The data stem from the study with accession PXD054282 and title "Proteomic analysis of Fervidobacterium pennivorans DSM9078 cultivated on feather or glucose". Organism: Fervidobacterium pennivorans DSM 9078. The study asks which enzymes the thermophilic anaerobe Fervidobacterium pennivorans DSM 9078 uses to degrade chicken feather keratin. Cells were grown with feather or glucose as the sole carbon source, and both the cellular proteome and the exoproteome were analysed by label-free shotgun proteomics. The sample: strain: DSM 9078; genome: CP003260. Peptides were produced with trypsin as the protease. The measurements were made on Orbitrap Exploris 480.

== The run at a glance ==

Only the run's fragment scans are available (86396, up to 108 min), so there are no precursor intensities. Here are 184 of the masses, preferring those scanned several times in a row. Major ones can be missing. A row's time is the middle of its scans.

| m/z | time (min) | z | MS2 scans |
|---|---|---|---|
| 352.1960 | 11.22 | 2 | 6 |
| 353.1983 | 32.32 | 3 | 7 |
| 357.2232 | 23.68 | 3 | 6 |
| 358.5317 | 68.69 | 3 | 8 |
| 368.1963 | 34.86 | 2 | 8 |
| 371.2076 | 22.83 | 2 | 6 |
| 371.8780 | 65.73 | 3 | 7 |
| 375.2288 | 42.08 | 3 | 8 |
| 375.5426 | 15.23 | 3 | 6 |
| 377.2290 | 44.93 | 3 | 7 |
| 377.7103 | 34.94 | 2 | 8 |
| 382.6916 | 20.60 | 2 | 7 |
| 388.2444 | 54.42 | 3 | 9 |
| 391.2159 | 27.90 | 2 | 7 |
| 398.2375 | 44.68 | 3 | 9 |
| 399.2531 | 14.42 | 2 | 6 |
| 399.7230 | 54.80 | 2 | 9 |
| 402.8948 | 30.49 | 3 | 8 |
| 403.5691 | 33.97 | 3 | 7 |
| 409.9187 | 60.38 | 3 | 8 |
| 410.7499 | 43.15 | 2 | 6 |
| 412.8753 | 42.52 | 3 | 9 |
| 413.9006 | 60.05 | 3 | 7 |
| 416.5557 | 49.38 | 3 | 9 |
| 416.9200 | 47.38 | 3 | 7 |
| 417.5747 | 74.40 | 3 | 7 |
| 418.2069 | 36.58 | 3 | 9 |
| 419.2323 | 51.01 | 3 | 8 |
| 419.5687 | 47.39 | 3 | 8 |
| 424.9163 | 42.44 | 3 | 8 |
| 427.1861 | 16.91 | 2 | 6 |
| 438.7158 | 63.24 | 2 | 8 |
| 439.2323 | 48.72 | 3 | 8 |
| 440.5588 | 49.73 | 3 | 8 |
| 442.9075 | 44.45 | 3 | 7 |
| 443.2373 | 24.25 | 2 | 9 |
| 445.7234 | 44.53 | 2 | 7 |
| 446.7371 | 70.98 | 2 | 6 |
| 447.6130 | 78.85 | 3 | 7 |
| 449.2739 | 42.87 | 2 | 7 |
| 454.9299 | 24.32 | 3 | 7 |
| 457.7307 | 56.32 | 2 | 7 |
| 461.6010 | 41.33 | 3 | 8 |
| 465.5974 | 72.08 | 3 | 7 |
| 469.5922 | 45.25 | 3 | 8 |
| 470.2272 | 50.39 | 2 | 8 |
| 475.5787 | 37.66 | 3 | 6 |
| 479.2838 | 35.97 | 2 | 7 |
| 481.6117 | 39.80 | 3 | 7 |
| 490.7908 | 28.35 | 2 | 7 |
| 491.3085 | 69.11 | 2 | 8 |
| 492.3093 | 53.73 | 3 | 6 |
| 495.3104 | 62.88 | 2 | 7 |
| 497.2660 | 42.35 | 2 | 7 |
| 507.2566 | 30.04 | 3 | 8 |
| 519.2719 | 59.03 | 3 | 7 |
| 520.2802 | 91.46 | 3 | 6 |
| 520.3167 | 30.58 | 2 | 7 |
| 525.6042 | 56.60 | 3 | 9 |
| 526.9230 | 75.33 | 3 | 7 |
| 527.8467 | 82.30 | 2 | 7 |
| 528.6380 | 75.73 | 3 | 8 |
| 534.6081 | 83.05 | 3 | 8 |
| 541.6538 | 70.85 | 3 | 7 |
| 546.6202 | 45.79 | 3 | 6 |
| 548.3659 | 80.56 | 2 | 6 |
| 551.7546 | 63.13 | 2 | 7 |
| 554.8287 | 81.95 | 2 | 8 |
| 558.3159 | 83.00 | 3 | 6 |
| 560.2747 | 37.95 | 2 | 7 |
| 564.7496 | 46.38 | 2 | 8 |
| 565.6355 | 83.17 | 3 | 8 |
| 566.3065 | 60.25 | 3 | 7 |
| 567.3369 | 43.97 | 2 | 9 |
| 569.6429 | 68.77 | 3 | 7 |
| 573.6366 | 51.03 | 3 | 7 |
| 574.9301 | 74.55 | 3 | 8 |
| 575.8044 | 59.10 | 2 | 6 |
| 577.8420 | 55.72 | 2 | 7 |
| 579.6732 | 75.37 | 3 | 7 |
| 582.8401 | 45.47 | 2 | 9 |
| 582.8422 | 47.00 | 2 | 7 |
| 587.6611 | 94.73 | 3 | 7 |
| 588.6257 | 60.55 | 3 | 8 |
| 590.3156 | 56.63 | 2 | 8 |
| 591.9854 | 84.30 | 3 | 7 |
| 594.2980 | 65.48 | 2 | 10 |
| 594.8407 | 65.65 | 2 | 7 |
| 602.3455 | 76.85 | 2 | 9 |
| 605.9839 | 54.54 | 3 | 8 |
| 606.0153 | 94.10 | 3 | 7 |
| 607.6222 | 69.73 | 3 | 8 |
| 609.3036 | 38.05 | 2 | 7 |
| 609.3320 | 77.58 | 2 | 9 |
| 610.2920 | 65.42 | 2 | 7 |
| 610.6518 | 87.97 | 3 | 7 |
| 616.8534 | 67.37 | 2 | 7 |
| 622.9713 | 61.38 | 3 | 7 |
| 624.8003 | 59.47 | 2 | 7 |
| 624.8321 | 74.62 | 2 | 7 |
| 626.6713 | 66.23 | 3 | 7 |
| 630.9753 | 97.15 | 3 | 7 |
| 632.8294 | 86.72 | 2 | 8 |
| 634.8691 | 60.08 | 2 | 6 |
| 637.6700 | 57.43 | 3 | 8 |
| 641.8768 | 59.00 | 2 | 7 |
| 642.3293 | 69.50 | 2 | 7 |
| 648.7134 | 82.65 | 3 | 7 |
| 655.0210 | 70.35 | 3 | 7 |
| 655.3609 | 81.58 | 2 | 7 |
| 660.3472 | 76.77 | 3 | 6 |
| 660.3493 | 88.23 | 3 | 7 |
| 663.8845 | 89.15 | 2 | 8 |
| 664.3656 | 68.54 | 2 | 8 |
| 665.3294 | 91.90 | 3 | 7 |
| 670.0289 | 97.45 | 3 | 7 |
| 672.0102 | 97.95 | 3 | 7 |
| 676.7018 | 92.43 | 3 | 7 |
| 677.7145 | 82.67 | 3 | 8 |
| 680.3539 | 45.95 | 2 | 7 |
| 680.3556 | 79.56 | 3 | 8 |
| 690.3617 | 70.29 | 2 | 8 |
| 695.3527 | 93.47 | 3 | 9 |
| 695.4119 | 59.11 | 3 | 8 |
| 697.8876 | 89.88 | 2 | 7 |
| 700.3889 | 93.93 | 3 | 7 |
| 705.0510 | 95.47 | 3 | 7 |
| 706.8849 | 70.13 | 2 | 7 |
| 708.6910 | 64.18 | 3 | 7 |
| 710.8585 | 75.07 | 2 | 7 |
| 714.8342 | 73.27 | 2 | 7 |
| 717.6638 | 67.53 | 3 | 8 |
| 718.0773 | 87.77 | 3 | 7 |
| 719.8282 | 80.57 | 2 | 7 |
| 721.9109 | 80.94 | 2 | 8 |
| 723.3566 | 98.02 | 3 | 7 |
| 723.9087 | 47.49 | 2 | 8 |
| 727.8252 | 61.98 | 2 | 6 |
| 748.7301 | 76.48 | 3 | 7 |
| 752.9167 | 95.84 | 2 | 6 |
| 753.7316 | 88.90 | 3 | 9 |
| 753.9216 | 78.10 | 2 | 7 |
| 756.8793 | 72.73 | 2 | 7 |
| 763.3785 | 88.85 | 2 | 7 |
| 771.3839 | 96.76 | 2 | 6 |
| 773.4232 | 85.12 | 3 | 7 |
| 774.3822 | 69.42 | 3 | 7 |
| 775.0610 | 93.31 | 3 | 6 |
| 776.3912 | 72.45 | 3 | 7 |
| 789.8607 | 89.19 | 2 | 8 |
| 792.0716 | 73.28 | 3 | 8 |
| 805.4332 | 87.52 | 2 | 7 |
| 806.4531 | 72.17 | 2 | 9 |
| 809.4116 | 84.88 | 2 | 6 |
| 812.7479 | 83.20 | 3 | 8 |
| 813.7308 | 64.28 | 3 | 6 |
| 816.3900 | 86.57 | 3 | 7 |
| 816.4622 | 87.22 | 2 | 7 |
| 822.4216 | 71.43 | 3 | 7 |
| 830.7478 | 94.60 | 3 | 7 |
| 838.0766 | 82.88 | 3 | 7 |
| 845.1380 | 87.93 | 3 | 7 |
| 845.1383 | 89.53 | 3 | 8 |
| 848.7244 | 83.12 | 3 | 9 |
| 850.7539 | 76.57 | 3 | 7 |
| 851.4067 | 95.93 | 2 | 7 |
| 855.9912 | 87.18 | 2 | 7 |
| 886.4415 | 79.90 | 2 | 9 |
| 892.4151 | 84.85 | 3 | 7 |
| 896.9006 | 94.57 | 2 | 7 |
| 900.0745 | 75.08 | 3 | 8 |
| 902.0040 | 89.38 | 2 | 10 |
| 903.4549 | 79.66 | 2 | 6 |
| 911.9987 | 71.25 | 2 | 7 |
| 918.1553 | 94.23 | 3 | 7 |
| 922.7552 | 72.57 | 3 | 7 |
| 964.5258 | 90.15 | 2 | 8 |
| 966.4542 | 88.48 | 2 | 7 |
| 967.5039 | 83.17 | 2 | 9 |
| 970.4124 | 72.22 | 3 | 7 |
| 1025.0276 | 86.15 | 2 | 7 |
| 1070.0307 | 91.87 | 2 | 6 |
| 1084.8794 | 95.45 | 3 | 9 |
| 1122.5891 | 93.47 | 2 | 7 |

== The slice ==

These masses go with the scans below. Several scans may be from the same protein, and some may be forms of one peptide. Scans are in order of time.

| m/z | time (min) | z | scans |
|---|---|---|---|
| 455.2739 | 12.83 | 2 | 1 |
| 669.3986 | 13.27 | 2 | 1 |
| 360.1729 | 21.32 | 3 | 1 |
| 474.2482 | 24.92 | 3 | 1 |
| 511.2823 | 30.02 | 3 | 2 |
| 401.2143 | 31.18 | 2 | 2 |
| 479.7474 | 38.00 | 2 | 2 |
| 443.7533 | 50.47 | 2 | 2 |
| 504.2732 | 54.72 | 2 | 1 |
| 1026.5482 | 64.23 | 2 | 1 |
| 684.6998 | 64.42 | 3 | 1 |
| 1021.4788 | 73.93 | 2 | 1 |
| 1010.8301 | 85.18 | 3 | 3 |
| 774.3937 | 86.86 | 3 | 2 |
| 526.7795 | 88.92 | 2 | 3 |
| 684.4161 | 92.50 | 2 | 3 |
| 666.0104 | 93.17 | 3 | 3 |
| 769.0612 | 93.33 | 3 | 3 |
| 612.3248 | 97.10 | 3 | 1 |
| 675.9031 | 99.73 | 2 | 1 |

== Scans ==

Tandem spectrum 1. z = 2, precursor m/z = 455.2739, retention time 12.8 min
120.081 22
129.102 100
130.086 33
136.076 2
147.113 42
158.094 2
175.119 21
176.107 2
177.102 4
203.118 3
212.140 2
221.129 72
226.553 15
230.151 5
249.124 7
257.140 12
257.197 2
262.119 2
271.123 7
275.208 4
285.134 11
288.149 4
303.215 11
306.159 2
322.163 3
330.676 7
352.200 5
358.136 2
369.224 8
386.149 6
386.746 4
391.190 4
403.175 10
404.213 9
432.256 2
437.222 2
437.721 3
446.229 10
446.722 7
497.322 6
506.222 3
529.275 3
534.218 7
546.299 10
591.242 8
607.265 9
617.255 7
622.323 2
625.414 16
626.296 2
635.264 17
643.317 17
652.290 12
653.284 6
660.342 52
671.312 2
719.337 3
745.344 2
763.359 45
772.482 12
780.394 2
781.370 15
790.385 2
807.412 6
Interpreted peaks:
y1 175.119
y3 369.224
y4 497.322
y5 625.414
y6 772.482
y6(2+) 386.746
b2 285.134
y1-NH3 158.094
y3-NH3 352.200
a2 257.140
imm(F) 120.081
Candidates, best first:
1. HFKKPPR (0.99)
Source protein: Arginine--tRNA ligase (argS, H9UA12)
Likely interfering peptide: MRDMTKK/2 at m/z 455.24, with y1 147.113, y2 275.208, b2 288.149, b3 403.175, b4 534.218, y5 622.323, b5 635.264, b6 763.359

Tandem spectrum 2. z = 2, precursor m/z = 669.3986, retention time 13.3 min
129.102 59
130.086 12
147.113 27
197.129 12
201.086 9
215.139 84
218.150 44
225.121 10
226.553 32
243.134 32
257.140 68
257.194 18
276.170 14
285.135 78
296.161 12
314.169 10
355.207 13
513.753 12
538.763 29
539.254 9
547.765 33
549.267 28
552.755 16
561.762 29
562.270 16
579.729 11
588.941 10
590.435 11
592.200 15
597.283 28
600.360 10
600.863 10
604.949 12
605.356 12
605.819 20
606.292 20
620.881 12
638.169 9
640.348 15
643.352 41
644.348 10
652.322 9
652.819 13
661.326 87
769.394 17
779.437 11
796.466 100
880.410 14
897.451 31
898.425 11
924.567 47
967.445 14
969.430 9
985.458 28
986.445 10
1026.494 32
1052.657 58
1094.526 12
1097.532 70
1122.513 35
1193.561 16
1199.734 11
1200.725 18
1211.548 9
Interpreted peaks:
y1 147.113
y2 218.150
y7 796.466
y8 924.567
y9 1052.657
y10 1199.734
y10(2+) 600.360
b2 285.135
y1-H2O 129.102
y1-NH3 130.086
y7-NH3 779.437
a2 257.140
y10(2+) iso1 600.863
Candidates, best first:
1. HFKKPPREVAK isolated at M+1 (0.99)
Source protein: Arginine--tRNA ligase (argS, H9UA12)

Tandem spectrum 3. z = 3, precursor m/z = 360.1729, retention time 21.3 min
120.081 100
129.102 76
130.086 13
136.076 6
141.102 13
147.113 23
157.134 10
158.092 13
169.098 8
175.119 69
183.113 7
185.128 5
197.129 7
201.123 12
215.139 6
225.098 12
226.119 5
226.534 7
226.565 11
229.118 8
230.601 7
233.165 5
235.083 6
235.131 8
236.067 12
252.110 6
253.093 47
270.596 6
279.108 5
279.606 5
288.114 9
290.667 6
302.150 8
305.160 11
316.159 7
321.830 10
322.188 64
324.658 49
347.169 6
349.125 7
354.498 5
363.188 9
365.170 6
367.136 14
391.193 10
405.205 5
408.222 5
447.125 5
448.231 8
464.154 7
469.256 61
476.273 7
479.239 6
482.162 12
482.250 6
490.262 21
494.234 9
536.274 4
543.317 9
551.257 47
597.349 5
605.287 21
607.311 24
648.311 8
Interpreted peaks:
y1 175.119
y2 322.188
y3 469.256
y3(2+) 235.131
y4 597.349
y7(3+) 321.830
b2 253.093
b3 367.136
b4 482.162
y1-NH3 158.092
y2-NH3 305.160
y4-NH3(2+) 290.667
y6-NH3(2+) 405.205
b2-H2O 235.083
b3-H2O 349.125
b4-H2O 464.154
a2 225.098
precursor-NH3(3+) 354.498
HN internal 252.110
imm(F) 120.081
Candidates, best first:
1. DHNDKFFR (0.99)
Source protein: Arginine--tRNA ligase (argS, H9UA12)

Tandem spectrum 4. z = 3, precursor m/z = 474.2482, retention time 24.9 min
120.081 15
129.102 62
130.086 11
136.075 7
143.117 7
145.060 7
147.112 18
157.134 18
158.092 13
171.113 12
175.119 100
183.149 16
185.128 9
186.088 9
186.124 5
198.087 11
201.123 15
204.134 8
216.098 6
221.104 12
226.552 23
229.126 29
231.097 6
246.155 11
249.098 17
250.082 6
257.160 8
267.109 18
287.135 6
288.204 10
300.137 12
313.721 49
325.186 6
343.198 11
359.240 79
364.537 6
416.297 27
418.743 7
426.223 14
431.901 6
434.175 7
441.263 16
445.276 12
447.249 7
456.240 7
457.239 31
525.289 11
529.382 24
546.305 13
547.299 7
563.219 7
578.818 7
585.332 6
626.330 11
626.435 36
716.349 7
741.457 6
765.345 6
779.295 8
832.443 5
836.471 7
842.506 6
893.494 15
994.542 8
Interpreted peaks:
y1 175.119
y4 426.223
y5 525.289
y6 626.330
y8 836.471
y8(2+) 418.743
y9 893.494
y9(2+) 447.249
y10 994.542
y11(2+) 546.305
b2 145.060
b3 216.098
y1-NH3 158.092
b3-H2O 198.087
Candidates, best first:
1. GSANPTGPLTVGHGR (0.99)
Source protein: Arginine--tRNA ligase (argS, H9UA12)

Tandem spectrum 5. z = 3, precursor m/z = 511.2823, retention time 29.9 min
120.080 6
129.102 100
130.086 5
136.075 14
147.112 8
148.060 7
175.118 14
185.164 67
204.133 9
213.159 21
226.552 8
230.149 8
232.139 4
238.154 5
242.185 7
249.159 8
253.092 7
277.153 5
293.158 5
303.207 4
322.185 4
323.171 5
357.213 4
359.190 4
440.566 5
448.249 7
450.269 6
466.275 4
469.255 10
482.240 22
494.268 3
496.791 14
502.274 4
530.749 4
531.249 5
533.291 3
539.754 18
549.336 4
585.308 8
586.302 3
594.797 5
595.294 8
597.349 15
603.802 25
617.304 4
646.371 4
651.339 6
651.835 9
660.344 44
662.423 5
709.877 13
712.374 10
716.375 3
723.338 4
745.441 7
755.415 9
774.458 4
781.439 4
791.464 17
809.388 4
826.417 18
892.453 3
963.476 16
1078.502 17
Compared with scan 3, the neutral mass is about 453.33 Da heavier. Recurring here: scan 3's y1, y2, y3 and y4.
Interpreted peaks:
y1 175.118
y2 322.185
y3 469.255
y4 597.349
y5 712.374
y6 826.417
y7 963.476
y7(2+) 482.240
y8 1078.502
y8(2+) 539.754
y9(2+) 603.802
y10(2+) 660.344
y10(3+) 440.566
y11(2+) 709.877
b2 213.159
y6-NH3 809.388
y8-H2O(2+) 530.749
y9-H2O(2+) 594.797
y9-NH3(2+) 595.294
y10-H2O(2+) 651.339
y10-NH3(2+) 651.835
a2 185.164
LK internal 242.185
DH internal 253.092
LKD internal 357.213
LKDH internal 494.268
imm(F) 120.080
y8-H2O(2+) iso1 531.249
Candidates, best first:
1. LVLKDHNDKFFR (0.99)
Source protein: Arginine--tRNA ligase (argS, H9UA12)
Likely interfering peptide: TKEIVFVGK/2 at m/z 510.81, with y1 147.112, y2 204.133, b2 230.149, b3 359.190, y4 450.269, y5 549.336, y6 662.423, y7 791.464

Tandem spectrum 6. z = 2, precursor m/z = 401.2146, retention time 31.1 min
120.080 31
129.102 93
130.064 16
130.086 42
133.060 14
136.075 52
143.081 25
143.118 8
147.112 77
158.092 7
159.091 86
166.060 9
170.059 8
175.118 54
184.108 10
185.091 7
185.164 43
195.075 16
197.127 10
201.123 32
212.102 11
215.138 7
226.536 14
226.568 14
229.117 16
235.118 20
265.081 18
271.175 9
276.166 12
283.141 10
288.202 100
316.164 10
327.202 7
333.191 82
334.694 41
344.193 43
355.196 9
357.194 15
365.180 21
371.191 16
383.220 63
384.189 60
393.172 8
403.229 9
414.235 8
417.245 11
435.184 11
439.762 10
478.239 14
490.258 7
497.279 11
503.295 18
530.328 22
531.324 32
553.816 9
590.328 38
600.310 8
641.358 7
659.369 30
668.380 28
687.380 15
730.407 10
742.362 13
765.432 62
Interpreted peaks:
y1 147.112
y2 333.191
y4 503.295
y5 590.328
y6 687.380
y6(2+) 344.193
b2 212.102
y1-H2O 129.102
y1-NH3 130.086
y2-NH3 316.164
b2-NH3 195.075
a2 184.108
PSGI internal 355.196
imm(W) 159.091
Candidates, best first:
1. NPSGIWK (0.85)
Source protein: Arginine--tRNA ligase (argS, H9UA12)
Likely interfering peptide: AAELEIR/2 at m/z 401.23, with b2 143.081, y1 175.118, y2 288.202, y3 417.245, y4 530.328, y5 659.369, y6 730.407

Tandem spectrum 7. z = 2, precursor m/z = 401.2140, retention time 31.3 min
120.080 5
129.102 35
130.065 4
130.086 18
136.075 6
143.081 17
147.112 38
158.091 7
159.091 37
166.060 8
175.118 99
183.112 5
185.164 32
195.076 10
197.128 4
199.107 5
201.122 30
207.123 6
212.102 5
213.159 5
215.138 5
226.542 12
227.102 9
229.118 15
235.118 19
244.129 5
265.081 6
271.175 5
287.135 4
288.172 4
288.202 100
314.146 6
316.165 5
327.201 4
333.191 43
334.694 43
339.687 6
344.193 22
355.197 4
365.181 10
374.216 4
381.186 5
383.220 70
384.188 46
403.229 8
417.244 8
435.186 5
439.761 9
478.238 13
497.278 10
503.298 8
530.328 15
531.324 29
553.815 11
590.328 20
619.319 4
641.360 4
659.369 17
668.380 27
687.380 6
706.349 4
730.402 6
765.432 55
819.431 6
Same precursor as scan 6 and at about the same time. The peaks in common include scan 6's b2, y1, y2, y4, y5, y6 and y6(2+).
Interpreted peaks:
y1 147.112
y2 333.191
y4 503.298
y5 590.328
y6 687.380
y6(2+) 344.193
b2 212.102
y1-H2O 129.102
y1-NH3 130.086
y2-NH3 316.165
b2-NH3 195.076
imm(W) 159.091
Candidates, best first:
1. NPSGIWK (0.80)
Source protein: Arginine--tRNA ligase (argS, H9UA12), if the peptide is right
Likely interfering peptide: AAELEIR/2 at m/z 401.23, with b2 143.081, y1 175.118, y2 288.202, y3 417.244, y4 530.328, y5 659.369, y6 730.402

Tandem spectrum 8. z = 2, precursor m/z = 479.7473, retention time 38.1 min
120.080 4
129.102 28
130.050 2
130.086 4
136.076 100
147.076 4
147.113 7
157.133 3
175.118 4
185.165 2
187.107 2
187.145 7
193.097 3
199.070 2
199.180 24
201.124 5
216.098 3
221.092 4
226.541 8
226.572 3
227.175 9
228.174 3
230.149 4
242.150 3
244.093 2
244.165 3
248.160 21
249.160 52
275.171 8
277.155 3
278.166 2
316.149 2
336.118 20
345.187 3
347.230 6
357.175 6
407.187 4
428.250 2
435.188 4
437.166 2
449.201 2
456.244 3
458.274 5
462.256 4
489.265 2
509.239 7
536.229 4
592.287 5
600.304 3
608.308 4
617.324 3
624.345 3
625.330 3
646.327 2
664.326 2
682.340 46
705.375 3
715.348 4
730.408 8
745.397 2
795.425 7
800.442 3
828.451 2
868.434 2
Interpreted peaks:
y1 147.113
y2 248.160
y3 347.230
y4 462.256
y6 682.340
y7 795.425
b2 277.155
y1-H2O 129.102
y1-NH3 130.086
y2-H2O 230.149
y6-H2O 664.326
a2 249.160
GY-CO internal 193.097
VT internal 201.124
GY internal 221.092
DVT internal 316.149
GYD internal 336.118
GYDV internal 435.188
IGYD internal 449.201
imm(Y) 136.076
Candidates, best first:
1. YIGYDVTK (0.99)
Source protein: Arginine--tRNA ligase (argS, H9UA12)

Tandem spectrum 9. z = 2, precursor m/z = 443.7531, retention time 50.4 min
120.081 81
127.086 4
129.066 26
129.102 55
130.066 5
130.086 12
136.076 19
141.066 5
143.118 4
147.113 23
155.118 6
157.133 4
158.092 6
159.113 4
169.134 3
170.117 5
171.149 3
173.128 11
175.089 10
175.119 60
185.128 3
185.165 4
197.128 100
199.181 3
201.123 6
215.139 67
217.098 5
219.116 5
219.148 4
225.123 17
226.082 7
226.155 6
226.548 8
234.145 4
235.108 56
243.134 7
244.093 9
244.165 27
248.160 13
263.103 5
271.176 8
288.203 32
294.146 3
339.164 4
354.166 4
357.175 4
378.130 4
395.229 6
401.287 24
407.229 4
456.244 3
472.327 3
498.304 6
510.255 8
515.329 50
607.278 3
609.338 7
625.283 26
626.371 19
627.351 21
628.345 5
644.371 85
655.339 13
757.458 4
Interpreted peaks:
y1 175.119
y2 288.203
y3 401.287
y4 515.329
y5 644.371
y6 757.458
b2 243.134
y1-NH3 158.092
y2-NH3 271.176
y4-NH3 498.304
y5-NH3 627.351
b2-H2O 225.123
b3-H2O 354.166
a2 215.139
IEN-H2O internal 339.164
IEN internal 357.175
Candidates, best first:
1. EIENLLR (0.90)
2. ELENLIR (0.10)
Source protein: Arginine--tRNA ligase (argS, H9UA12)
Likely interfering peptide: DFDDFTK/2 at m/z 444.19, with y1 147.113, y2 248.160, b2 263.103, b3 378.130, y3 395.229, y4 510.255, y5 625.283

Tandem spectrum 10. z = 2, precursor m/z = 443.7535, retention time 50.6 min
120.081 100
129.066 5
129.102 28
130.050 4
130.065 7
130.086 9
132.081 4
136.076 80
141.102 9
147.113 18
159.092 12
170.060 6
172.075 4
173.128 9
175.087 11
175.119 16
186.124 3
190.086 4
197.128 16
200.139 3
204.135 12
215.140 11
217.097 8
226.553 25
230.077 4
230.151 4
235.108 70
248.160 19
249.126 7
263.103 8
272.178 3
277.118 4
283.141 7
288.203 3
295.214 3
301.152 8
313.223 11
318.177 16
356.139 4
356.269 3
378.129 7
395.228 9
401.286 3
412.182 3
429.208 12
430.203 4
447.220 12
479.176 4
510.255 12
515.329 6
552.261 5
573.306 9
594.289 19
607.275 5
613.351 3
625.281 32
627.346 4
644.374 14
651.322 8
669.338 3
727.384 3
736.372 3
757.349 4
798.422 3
The same precursor as scan 9 and at about the same time. Recurring here: scan 9's y1, y2, y3, y4 and y5.
Interpreted peaks:
y1 175.119
y2 288.203
y3 401.286
y4 515.329
y5 644.374
y5-NH3 627.346
a2 215.140
Candidates, best first:
1. EIENLLR (0.80)
2. ELENLIR (0.05)
Source protein: Arginine--tRNA ligase (argS, H9UA12)
Likely interfering peptide: KAIMEYFENGK/3 at m/z 443.89, with y1 147.113, b2 200.139, y2 204.135, b3 313.223, y3 318.177, y4 447.220, b5 573.306, y5 594.289, b6 736.372, y6 757.349

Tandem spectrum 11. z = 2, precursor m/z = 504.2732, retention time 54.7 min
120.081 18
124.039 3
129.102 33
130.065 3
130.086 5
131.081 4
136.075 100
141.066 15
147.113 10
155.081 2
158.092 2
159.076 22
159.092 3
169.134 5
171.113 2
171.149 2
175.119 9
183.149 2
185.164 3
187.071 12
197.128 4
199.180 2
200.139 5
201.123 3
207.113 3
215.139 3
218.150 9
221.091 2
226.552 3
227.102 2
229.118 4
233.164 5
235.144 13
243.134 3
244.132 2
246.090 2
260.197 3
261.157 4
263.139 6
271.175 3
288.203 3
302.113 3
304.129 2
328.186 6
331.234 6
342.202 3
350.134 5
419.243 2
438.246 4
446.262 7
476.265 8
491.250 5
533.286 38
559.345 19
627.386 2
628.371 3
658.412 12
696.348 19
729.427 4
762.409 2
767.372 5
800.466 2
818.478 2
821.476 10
Interpreted peaks:
y1 147.113
y2 218.150
y3 331.234
y4 446.262
y5 559.345
y6 658.412
y7 821.476
b2 187.071
b3 350.134
y1-H2O 129.102
y1-NH3 130.086
y2-H2O 200.139
y2-NH3 201.123
a2 159.076
ID internal 229.118
YV-CO internal 235.144
YV internal 263.139
VID internal 328.186
IDI internal 342.202
YVID internal 491.250
imm(Y) 136.075
Candidates, best first:
1. GEYVIDIAK (0.99)
Source protein: Arginine--tRNA ligase (argS, H9UA12)

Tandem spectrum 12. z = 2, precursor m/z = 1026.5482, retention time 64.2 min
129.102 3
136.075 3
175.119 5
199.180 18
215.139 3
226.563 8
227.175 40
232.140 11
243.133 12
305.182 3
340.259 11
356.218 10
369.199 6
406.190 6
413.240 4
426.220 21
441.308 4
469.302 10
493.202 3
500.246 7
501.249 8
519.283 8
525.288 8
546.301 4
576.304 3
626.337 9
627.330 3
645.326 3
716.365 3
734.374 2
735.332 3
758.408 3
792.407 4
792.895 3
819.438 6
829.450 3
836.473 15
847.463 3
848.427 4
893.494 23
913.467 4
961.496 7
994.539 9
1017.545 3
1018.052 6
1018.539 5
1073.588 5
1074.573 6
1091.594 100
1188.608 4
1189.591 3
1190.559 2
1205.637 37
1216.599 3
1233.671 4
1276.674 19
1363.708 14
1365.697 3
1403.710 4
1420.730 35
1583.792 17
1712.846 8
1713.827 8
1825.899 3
Relative to scan 4, this peptide measures about 631.36 Da heavier. The peaks in common include scan 4's y1, y4, y5, y6, y8, y9, y10 and y11(2+). Moved by the same mass: that scan's b3 to 847.463 (b8 here).
Interpreted peaks:
y1 175.119
y2 232.140
y3 369.199
y4 426.220
y5 525.288
y6 626.337
y8 836.473
y9 893.494
y10 994.539
y11 1091.594
y11(2+) 546.301
y12 1205.637
y13 1276.674
y14 1363.708
y15 1420.730
y16 1583.792
y17 1712.846
y18(2+) 913.467
b2 227.175
b3 340.259
b4 469.302
b8 847.463
b9 961.496
y8-NH3 819.438
y11-H2O 1073.588
y11-NH3 1074.573
y12-NH3 1188.608
y15-NH3 1403.710
b7-H2O 758.408
b8-H2O 829.450
a2 199.180
a4 441.308
precursor-H2O(2+) 1017.545
LT internal 215.139
LE internal 243.133
LLE internal 356.218
LLEY internal 519.283
imm(Y) 136.075
precursor-H2O(2+) iso1 1018.052
Candidates, best first:
1. ILLEYGSANPTGPLTVGHGR (0.99)
Source protein: Arginine--tRNA ligase (argS, H9UA12)

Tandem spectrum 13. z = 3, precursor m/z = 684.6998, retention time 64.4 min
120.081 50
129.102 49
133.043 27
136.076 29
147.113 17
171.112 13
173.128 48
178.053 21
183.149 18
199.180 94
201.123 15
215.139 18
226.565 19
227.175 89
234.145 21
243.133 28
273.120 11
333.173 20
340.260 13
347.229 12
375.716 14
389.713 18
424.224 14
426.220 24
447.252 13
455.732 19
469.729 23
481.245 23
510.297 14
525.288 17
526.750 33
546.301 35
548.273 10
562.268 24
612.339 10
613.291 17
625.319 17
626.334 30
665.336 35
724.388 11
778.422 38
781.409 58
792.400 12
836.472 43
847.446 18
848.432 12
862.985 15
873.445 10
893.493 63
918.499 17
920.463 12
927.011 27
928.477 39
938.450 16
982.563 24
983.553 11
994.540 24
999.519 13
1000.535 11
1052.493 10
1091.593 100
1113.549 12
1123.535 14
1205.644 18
The same neutral mass as scan 12, in a different charge state and at about the same time. Recurring here: scan 12's y5, y6, y8, y9, y10, y11, y11(2+) and y12.
Interpreted peaks:
y4 426.220
y5 525.288
y6 626.334
y8 836.472
y9 893.493
y9(2+) 447.252
y10 994.540
y11 1091.593
y11(2+) 546.301
y12 1205.644
y16(2+) 792.400
b2 227.175
b3 340.260
b8 847.446
a2 199.180
SAN internal 273.120
imm(Y) 136.076
Candidates, best first:
1. ILLEYGSANPTGPLTVGHGR (0.99)
Source protein: Arginine--tRNA ligase (argS, H9UA12)
Likely interfering peptide: HRIEELC(+57.02)NAFGVDYLSK/3 at m/z 684.34, with y1 147.113, y2 234.145, y3 347.229, y5 625.319, b5 665.336, y6 724.388, b6 778.422, y7 781.409, y8 928.477, b7 938.450, y9 999.519, b8 1052.493, y10 1113.549, b9 1123.535

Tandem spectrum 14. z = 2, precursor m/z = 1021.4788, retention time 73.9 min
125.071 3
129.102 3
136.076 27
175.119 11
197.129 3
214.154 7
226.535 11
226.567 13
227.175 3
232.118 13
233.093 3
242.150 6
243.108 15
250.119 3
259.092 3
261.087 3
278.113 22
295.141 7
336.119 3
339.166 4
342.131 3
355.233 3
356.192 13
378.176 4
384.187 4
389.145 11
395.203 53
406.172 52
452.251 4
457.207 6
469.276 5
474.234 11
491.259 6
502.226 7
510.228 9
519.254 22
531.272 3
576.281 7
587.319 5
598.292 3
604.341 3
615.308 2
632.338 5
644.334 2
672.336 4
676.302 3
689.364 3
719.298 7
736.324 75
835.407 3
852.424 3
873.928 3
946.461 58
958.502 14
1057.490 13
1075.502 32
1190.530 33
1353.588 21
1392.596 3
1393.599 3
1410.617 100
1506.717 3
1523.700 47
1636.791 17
Interpreted peaks:
y1 175.119
y3 395.203
y4 510.228
y6 736.324
y8 946.461
y9 1075.502
y10 1190.530
y11 1353.588
y12 1410.617
y13 1523.700
y14 1636.791
b2 278.113
b3 406.172
b4 519.254
b5 632.338
b6 689.364
b7 852.424
y6-NH3 719.298
y9-H2O 1057.490
y12-H2O 1392.596
y12-NH3 1393.599
b2-NH3 261.087
b3-NH3 389.145
b4-NH3 502.226
b5-NH3 615.308
b6-NH3 672.336
a2 250.119
a3 378.176
a4 491.259
a5 604.341
QL-CO internal 214.154
LL internal 227.175
QL internal 242.150
NQ internal 243.108
GYD internal 336.119
DEP internal 342.131
QLL internal 355.233
NQL internal 356.192
NQLL internal 469.276
imm(Y) 136.076
Candidates, best first:
1. YNQLLGYDEPIPEDGYR (0.99)
Source protein: Arginine--tRNA ligase (argS, H9UA12)

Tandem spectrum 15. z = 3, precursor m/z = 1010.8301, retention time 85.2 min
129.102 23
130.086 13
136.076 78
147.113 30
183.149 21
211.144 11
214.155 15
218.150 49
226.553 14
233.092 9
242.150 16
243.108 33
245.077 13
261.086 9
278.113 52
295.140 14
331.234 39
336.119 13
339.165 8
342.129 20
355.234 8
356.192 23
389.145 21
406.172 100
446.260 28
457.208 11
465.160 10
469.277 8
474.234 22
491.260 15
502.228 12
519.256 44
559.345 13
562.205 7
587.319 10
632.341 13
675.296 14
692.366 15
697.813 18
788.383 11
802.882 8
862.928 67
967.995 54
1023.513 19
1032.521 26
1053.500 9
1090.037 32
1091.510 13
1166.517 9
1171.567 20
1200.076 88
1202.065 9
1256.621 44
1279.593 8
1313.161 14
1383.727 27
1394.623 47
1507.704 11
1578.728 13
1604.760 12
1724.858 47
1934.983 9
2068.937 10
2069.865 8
Relative to scan 14, this peptide measures about 988.53 Da heavier. Recurring here: that scan's b2, b3, b4 and b5. Shifted by that mass: that scan's y3 to 1383.727 (y12 here), y6 to 1724.858 (y15 here), y8 to 1934.983 (y17 here).
Interpreted peaks:
y1 147.113
y2 218.150
y3 331.234
y4 446.260
y5 559.345
y12 1383.727
y12(2+) 692.366
y15 1724.858
y15(2+) 862.928
y17 1934.983
y17(2+) 967.995
y18(2+) 1032.521
y19(2+) 1090.037
y20(2+) 1171.567
y21(2+) 1200.076
y22(2+) 1256.621
y23(2+) 1313.161
b2 278.113
b3 406.172
b4 519.256
b5 632.341
y1-H2O 129.102
y1-NH3 130.086
y18-H2O(2+) 1023.513
b2-NH3 261.086
b3-NH3 389.145
b4-NH3 502.228
a4 491.260
PI-CO internal 183.149
PI internal 211.144
QL-CO internal 214.155
QL internal 242.150
NQ internal 243.108
DE internal 245.077
GYD internal 336.119
DEP internal 342.129
QLL internal 355.234
NQL internal 356.192
GYDE internal 465.160
NQLL internal 469.277
imm(Y) 136.076
Candidates, best first:
1. YNQLLGYDEPIPEDGYRGEYVIDIAK (0.99)
Source protein: Arginine--tRNA ligase (argS, H9UA12)

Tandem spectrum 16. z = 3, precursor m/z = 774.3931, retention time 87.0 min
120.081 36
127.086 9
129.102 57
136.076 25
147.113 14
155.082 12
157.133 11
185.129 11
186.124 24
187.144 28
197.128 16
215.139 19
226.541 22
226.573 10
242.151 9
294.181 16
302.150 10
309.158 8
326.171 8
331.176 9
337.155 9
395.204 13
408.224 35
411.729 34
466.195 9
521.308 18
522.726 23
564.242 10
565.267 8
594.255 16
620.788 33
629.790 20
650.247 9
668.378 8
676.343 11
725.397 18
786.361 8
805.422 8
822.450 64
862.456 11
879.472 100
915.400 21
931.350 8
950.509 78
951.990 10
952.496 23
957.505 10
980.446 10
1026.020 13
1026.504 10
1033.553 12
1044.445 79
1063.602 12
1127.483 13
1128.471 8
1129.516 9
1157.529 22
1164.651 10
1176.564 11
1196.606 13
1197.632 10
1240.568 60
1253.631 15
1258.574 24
Interpreted peaks:
y1 147.113
y2 294.181
y3 408.224
y4 521.308
y5 668.378
y6 725.397
y7 822.450
y7(2+) 411.729
y8 879.472
y9 950.509
y10 1063.602
y11 1164.651
b4 395.204
b7 786.361
b8 915.400
b9 1044.445
b9(2+) 522.726
b10 1157.529
b11 1258.574
b11(2+) 629.790
y1-H2O 129.102
y7-NH3 805.422
b9-CH4SO 980.446
b11-H2O 1240.568
b11-H2O(2+) 620.788
GP-CO internal 127.086
GP internal 155.082
IA-CO internal 157.133
IA internal 185.129
IT-CO internal 187.144
IT-H2O internal 197.128
IT internal 215.139
IAG internal 242.151
PGF internal 302.150
PM(+15.99)FEE internal 650.247
PGFINF internal 676.343
imm(F) 120.081
Candidates, best first:
1. LSGHPM(+15.99)FEEITIAGPGFINFK (0.99)
Source protein: Arginine--tRNA ligase (argS, H9UA12)

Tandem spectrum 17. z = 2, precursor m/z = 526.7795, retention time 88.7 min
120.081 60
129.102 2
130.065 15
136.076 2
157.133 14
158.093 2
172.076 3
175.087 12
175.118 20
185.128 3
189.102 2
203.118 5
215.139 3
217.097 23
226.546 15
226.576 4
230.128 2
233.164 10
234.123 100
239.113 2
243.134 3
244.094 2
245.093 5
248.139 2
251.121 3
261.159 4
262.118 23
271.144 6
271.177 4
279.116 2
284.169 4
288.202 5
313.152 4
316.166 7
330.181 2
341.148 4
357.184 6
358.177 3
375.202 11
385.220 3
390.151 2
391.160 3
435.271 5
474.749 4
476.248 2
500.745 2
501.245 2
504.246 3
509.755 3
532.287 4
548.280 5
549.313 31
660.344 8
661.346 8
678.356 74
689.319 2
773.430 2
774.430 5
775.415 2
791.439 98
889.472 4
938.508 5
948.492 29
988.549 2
Interpreted peaks:
y1 175.118
y2 288.202
y3 435.271
y4 549.313
y5 678.356
y6 791.439
y7 938.508
b2 262.118
b3 375.202
b4 504.246
y1-NH3 158.093
y2-NH3 271.177
y4-NH3 532.287
y5-H2O 660.344
y6-H2O 773.430
b2-NH3 245.093
b3-NH3 358.177
a2 234.123
a4 476.248
LE-CO internal 215.139
FL-CO internal 233.164
LE internal 243.134
EN internal 244.094
FL internal 261.159
ENF internal 391.160
imm(F) 120.081
Candidates, best first:
1. NFLENFLR (0.99)
Source protein: Arginine--tRNA ligase (argS, H9UA12)
Likely interfering peptide: ALQFMVDLIYTHK/3 at m/z 526.95, with b2 185.128, y2 284.169, y3 385.220, y4 548.280, y7 889.472, y8 988.549

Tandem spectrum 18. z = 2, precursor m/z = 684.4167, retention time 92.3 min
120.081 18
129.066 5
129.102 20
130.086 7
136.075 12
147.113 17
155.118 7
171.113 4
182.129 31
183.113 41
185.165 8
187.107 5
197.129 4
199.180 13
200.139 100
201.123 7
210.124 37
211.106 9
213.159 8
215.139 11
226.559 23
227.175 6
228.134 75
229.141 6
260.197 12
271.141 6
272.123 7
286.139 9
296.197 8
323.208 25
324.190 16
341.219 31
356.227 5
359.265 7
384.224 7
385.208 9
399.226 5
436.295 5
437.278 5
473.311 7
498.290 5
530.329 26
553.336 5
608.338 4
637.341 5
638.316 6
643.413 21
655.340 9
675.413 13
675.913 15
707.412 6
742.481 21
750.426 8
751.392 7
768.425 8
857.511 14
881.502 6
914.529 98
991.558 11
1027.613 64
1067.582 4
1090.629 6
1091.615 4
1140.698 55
Interpreted peaks:
y1 147.113
y2 260.197
y3 359.265
y4 473.311
y5 530.329
y6 643.413
y7 742.481
y8 857.511
y9 914.529
y10 1027.613
y11 1140.698
b2 228.134
b3 341.219
y1-H2O 129.102
y1-NH3 130.086
b2-H2O 210.124
b2-NH3 211.106
b3-H2O 323.208
b3-NH3 324.190
b4-H2O 436.295
b4-NH3 437.278
b6-H2O 608.338
b7-H2O 707.412
b10-H2O 991.558
b11-H2O 1090.629
b11-NH3 1091.615
a2 200.139
precursor-H2O(2+) 675.413
IG internal 171.113
VI-CO internal 185.165
II-CO internal 199.180
VI internal 213.159
II internal 227.175
GNV internal 271.141
GDV internal 272.123
IGD internal 286.139
VLGN internal 384.224
IGDV internal 385.208
IIGD internal 399.226
precursor-H2O(2+) iso1 675.913
Candidates, best first:
1. QVIIGDVLGNVLK (0.99)
Source protein: Arginine--tRNA ligase (argS, H9UA12)

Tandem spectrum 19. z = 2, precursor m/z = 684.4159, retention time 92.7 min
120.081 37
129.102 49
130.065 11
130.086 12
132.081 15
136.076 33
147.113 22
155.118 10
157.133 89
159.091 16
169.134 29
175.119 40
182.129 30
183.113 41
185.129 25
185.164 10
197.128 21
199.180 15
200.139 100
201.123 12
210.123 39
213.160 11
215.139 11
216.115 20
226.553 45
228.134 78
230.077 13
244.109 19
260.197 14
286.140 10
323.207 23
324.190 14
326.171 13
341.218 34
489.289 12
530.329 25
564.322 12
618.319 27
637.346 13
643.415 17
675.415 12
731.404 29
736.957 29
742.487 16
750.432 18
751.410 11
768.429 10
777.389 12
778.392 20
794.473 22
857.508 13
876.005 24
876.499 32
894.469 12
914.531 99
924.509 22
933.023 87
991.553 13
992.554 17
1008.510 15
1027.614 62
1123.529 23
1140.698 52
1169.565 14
The same precursor as scan 18 and at about the same time. Shared peaks include scan 18's y2, y5, y6, y7, y8, y9, y10 and y11.
Interpreted peaks:
y1 147.113
y2 260.197
y5 530.329
y6 643.415
y7 742.487
y8 857.508
y9 914.531
y10 1027.614
y11 1140.698
b2 228.134
b3 341.218
y1-H2O 129.102
y1-NH3 130.086
b2-H2O 210.123
b3-H2O 323.207
b3-NH3 324.190
b10-H2O 991.553
a2 200.139
precursor-H2O(2+) 675.415
IGD internal 286.140
Candidates, best first:
1. QVIIGDVLGNVLK (0.99)
Source protein: Arginine--tRNA ligase (argS, H9UA12)

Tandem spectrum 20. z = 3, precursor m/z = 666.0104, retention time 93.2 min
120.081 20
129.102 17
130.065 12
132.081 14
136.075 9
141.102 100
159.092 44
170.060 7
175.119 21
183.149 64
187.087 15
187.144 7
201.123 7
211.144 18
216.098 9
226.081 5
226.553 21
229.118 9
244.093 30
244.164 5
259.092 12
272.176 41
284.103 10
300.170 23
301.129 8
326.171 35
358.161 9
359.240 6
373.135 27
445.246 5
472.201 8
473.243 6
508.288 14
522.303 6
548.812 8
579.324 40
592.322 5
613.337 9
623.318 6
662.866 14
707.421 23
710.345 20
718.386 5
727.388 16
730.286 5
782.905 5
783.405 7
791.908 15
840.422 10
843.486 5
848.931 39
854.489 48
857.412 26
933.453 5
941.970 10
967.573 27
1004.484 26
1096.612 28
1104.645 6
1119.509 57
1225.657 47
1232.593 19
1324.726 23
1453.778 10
Interpreted peaks:
y1 175.119
y3 359.240
y4 522.303
y5 579.324
y6 707.421
y7 854.489
y8 967.573
y9 1096.612
y9(2+) 548.812
y10 1225.657
y10(2+) 613.337
y11 1324.726
y11(2+) 662.866
y12 1453.778
y12(2+) 727.388
y13(2+) 791.908
y14(2+) 848.931
y15(2+) 941.970
b2 300.170
y12-H2O(2+) 718.386
y13-H2O(2+) 782.905
y14-NH3(2+) 840.422
y15-NH3(2+) 933.453
a2 272.176
EV-CO internal 201.123
NE-CO internal 216.098
NE-H2O internal 226.081
EV internal 229.118
NE internal 244.093
EE internal 259.092
WN internal 301.129
EEV internal 358.161
NEE internal 373.135
NEEV internal 472.201
imm(F) 120.081
imm(Y) 136.075
imm(W) 159.092
y13-H2O(2+) iso1 783.405
Candidates, best first:
1. IWNEEVEEIFKGYALR (0.99)
Source protein: Arginine--tRNA ligase (argS, H9UA12)

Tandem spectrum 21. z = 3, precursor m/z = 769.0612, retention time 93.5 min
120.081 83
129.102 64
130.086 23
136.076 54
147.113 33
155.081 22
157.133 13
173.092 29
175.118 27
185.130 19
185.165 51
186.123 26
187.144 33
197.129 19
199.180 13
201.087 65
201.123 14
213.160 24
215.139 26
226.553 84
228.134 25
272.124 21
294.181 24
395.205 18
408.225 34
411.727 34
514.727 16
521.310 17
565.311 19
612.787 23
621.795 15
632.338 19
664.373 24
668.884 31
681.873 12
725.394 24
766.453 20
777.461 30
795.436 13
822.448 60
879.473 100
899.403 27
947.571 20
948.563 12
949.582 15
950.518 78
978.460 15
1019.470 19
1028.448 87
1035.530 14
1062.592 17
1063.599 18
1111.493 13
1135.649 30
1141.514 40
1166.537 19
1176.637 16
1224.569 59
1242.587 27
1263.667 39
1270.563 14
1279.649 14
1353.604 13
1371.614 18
Compared with scan 16, this peptide measures about 16.00 Da lighter. The peaks in common include scan 16's y3, y4, y6, y7, y7(2+), y8, y9 and y10. Shifted by that mass, divided by the ion's charge: that scan's b8 to 899.403, b9 to 1028.448, b9(2+) to 514.727, b10 to 1141.514, b11 to 1242.587.
Interpreted peaks:
y1 147.113
y2 294.181
y3 408.225
y4 521.310
y6 725.394
y7 822.448
y7(2+) 411.727
y8 879.473
y9 950.518
y10 1063.599
b2 201.123
b4 395.205
b8 899.403
b9 1028.448
b9(2+) 514.727
b10 1141.514
b11 1242.587
b11(2+) 621.795
y1-H2O 129.102
y1-NH3 130.086
b11-H2O 1224.569
b11-H2O(2+) 612.787
GP internal 155.081
IA-CO internal 157.133
IA internal 185.130
IT-CO internal 187.144
IT-H2O internal 197.129
IT internal 215.139
IN internal 228.134
imm(F) 120.081
Candidates, best first:
1. LSGHPMFEEITIAGPGFINFK (0.99)
Source protein: Arginine--tRNA ligase (argS, H9UA12)

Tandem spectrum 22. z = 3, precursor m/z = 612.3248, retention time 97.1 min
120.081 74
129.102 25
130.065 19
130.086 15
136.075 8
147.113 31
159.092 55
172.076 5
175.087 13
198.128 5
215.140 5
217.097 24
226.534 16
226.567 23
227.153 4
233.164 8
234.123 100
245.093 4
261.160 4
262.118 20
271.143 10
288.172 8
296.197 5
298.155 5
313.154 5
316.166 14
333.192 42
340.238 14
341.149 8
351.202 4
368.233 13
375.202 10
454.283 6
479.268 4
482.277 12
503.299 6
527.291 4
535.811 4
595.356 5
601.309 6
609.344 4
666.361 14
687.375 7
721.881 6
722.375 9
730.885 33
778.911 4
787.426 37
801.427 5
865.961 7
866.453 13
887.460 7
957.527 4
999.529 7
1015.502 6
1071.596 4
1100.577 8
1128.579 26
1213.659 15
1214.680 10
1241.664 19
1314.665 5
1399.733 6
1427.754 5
Against scan 17, the neutral mass is about 782.41 Da heavier. Recurring here: scan 17's b2 and b3. Shifted by that mass: that scan's y1 to 957.527 (y8 here).
Interpreted peaks:
y1 147.113
y2 333.192
y4 503.299
y6 687.375
y7 801.427
y8 957.527
y8(2+) 479.268
y9(2+) 535.811
y10(2+) 609.344
y11(2+) 666.361
y12(2+) 730.885
y13(2+) 787.426
b2 262.118
b3 375.202
y1-H2O 129.102
y1-NH3 130.086
y2-NH3 316.166
y9-NH3(2+) 527.291
y12-H2O(2+) 721.881
y12-NH3(2+) 722.375
y13-NH3(2+) 778.911
b2-NH3 245.093
b11-H2O 1314.665
a2 234.123
FL-CO internal 233.164
FL internal 261.160
imm(F) 120.081
imm(W) 159.092
Candidates, best first:
1. NFLENFLRNPSGIWK (0.99)
Source protein: Arginine--tRNA ligase (argS, H9UA12)

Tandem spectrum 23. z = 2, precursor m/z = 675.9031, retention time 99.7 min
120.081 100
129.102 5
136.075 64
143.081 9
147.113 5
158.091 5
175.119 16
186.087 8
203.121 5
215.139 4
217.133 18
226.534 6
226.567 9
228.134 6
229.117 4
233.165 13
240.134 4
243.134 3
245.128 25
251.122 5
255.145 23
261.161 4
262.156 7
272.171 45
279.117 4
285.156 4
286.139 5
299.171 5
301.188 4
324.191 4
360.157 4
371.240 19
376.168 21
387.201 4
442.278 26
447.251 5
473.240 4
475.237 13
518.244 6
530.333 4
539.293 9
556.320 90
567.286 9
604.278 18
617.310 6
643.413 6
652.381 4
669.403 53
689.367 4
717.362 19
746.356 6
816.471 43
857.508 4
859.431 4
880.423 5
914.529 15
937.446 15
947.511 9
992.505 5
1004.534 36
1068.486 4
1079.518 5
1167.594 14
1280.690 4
Compared with scan 19, this peptide measures about 17.03 Da lighter. The peaks in common include that scan's y1, y5, y6, y8 and y9. Moved by the same mass: scan 19's b3 to 324.191.
Interpreted peaks:
y1 147.113
y5 530.333
y6 643.413
y8 857.508
y9 914.529
b3 324.191
y1-H2O 129.102
Candidates, best first:
1. (-17.03)-QVIIGDVLGNVLK (0.90)
Source protein: Arginine--tRNA ligase (argS, H9UA12)

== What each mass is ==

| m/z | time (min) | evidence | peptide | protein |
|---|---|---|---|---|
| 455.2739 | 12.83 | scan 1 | HFKKPPR | argS |
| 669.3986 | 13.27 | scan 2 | HFKKPPREVAK isolated at M+1 | argS |
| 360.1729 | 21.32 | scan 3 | DHNDKFFR | argS |
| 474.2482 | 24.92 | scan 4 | GSANPTGPLTVGHGR | argS |
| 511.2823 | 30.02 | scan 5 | LVLKDHNDKFFR | argS |
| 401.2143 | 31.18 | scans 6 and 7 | NPSGIWK | argS |
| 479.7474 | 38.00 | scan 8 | YIGYDVTK | argS |
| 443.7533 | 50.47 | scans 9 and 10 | EIENLLR | argS |
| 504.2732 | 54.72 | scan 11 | GEYVIDIAK | argS |
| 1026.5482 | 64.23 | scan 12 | ILLEYGSANPTGPLTVGHGR | argS |
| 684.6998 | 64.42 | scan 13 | ILLEYGSANPTGPLTVGHGR | argS |
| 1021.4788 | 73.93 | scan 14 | YNQLLGYDEPIPEDGYR | argS |
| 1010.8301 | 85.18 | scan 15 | YNQLLGYDEPIPEDGYRGEYVIDIAK | argS |
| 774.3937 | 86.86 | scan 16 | LSGHPM(+15.99)FEEITIAGPGFINFK | argS |
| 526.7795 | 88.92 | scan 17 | NFLENFLR | argS |
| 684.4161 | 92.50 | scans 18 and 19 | QVIIGDVLGNVLK | argS |
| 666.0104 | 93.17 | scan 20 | IWNEEVEEIFKGYALR | argS |
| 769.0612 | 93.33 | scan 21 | LSGHPMFEEITIAGPGFINFK | argS |
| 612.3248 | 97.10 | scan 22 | NFLENFLRNPSGIWK | argS |
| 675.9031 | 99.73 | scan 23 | (-17.03)-QVIIGDVLGNVLK | argS |

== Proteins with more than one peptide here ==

- Scans 1, 2, 3, 4, 5, 6, 8, 9, 10, 11, 12, 13, 14, 15, 16, 17, 18, 19, 20, 21, 22 and 23: 17 peptides of Arginine--tRNA ligase (argS, H9UA12). These scans cover residues 5-11, 46-56, 62-82, 90-104, 111-151 and 173-226 of its 542 residues. Scan 7 may belong here too.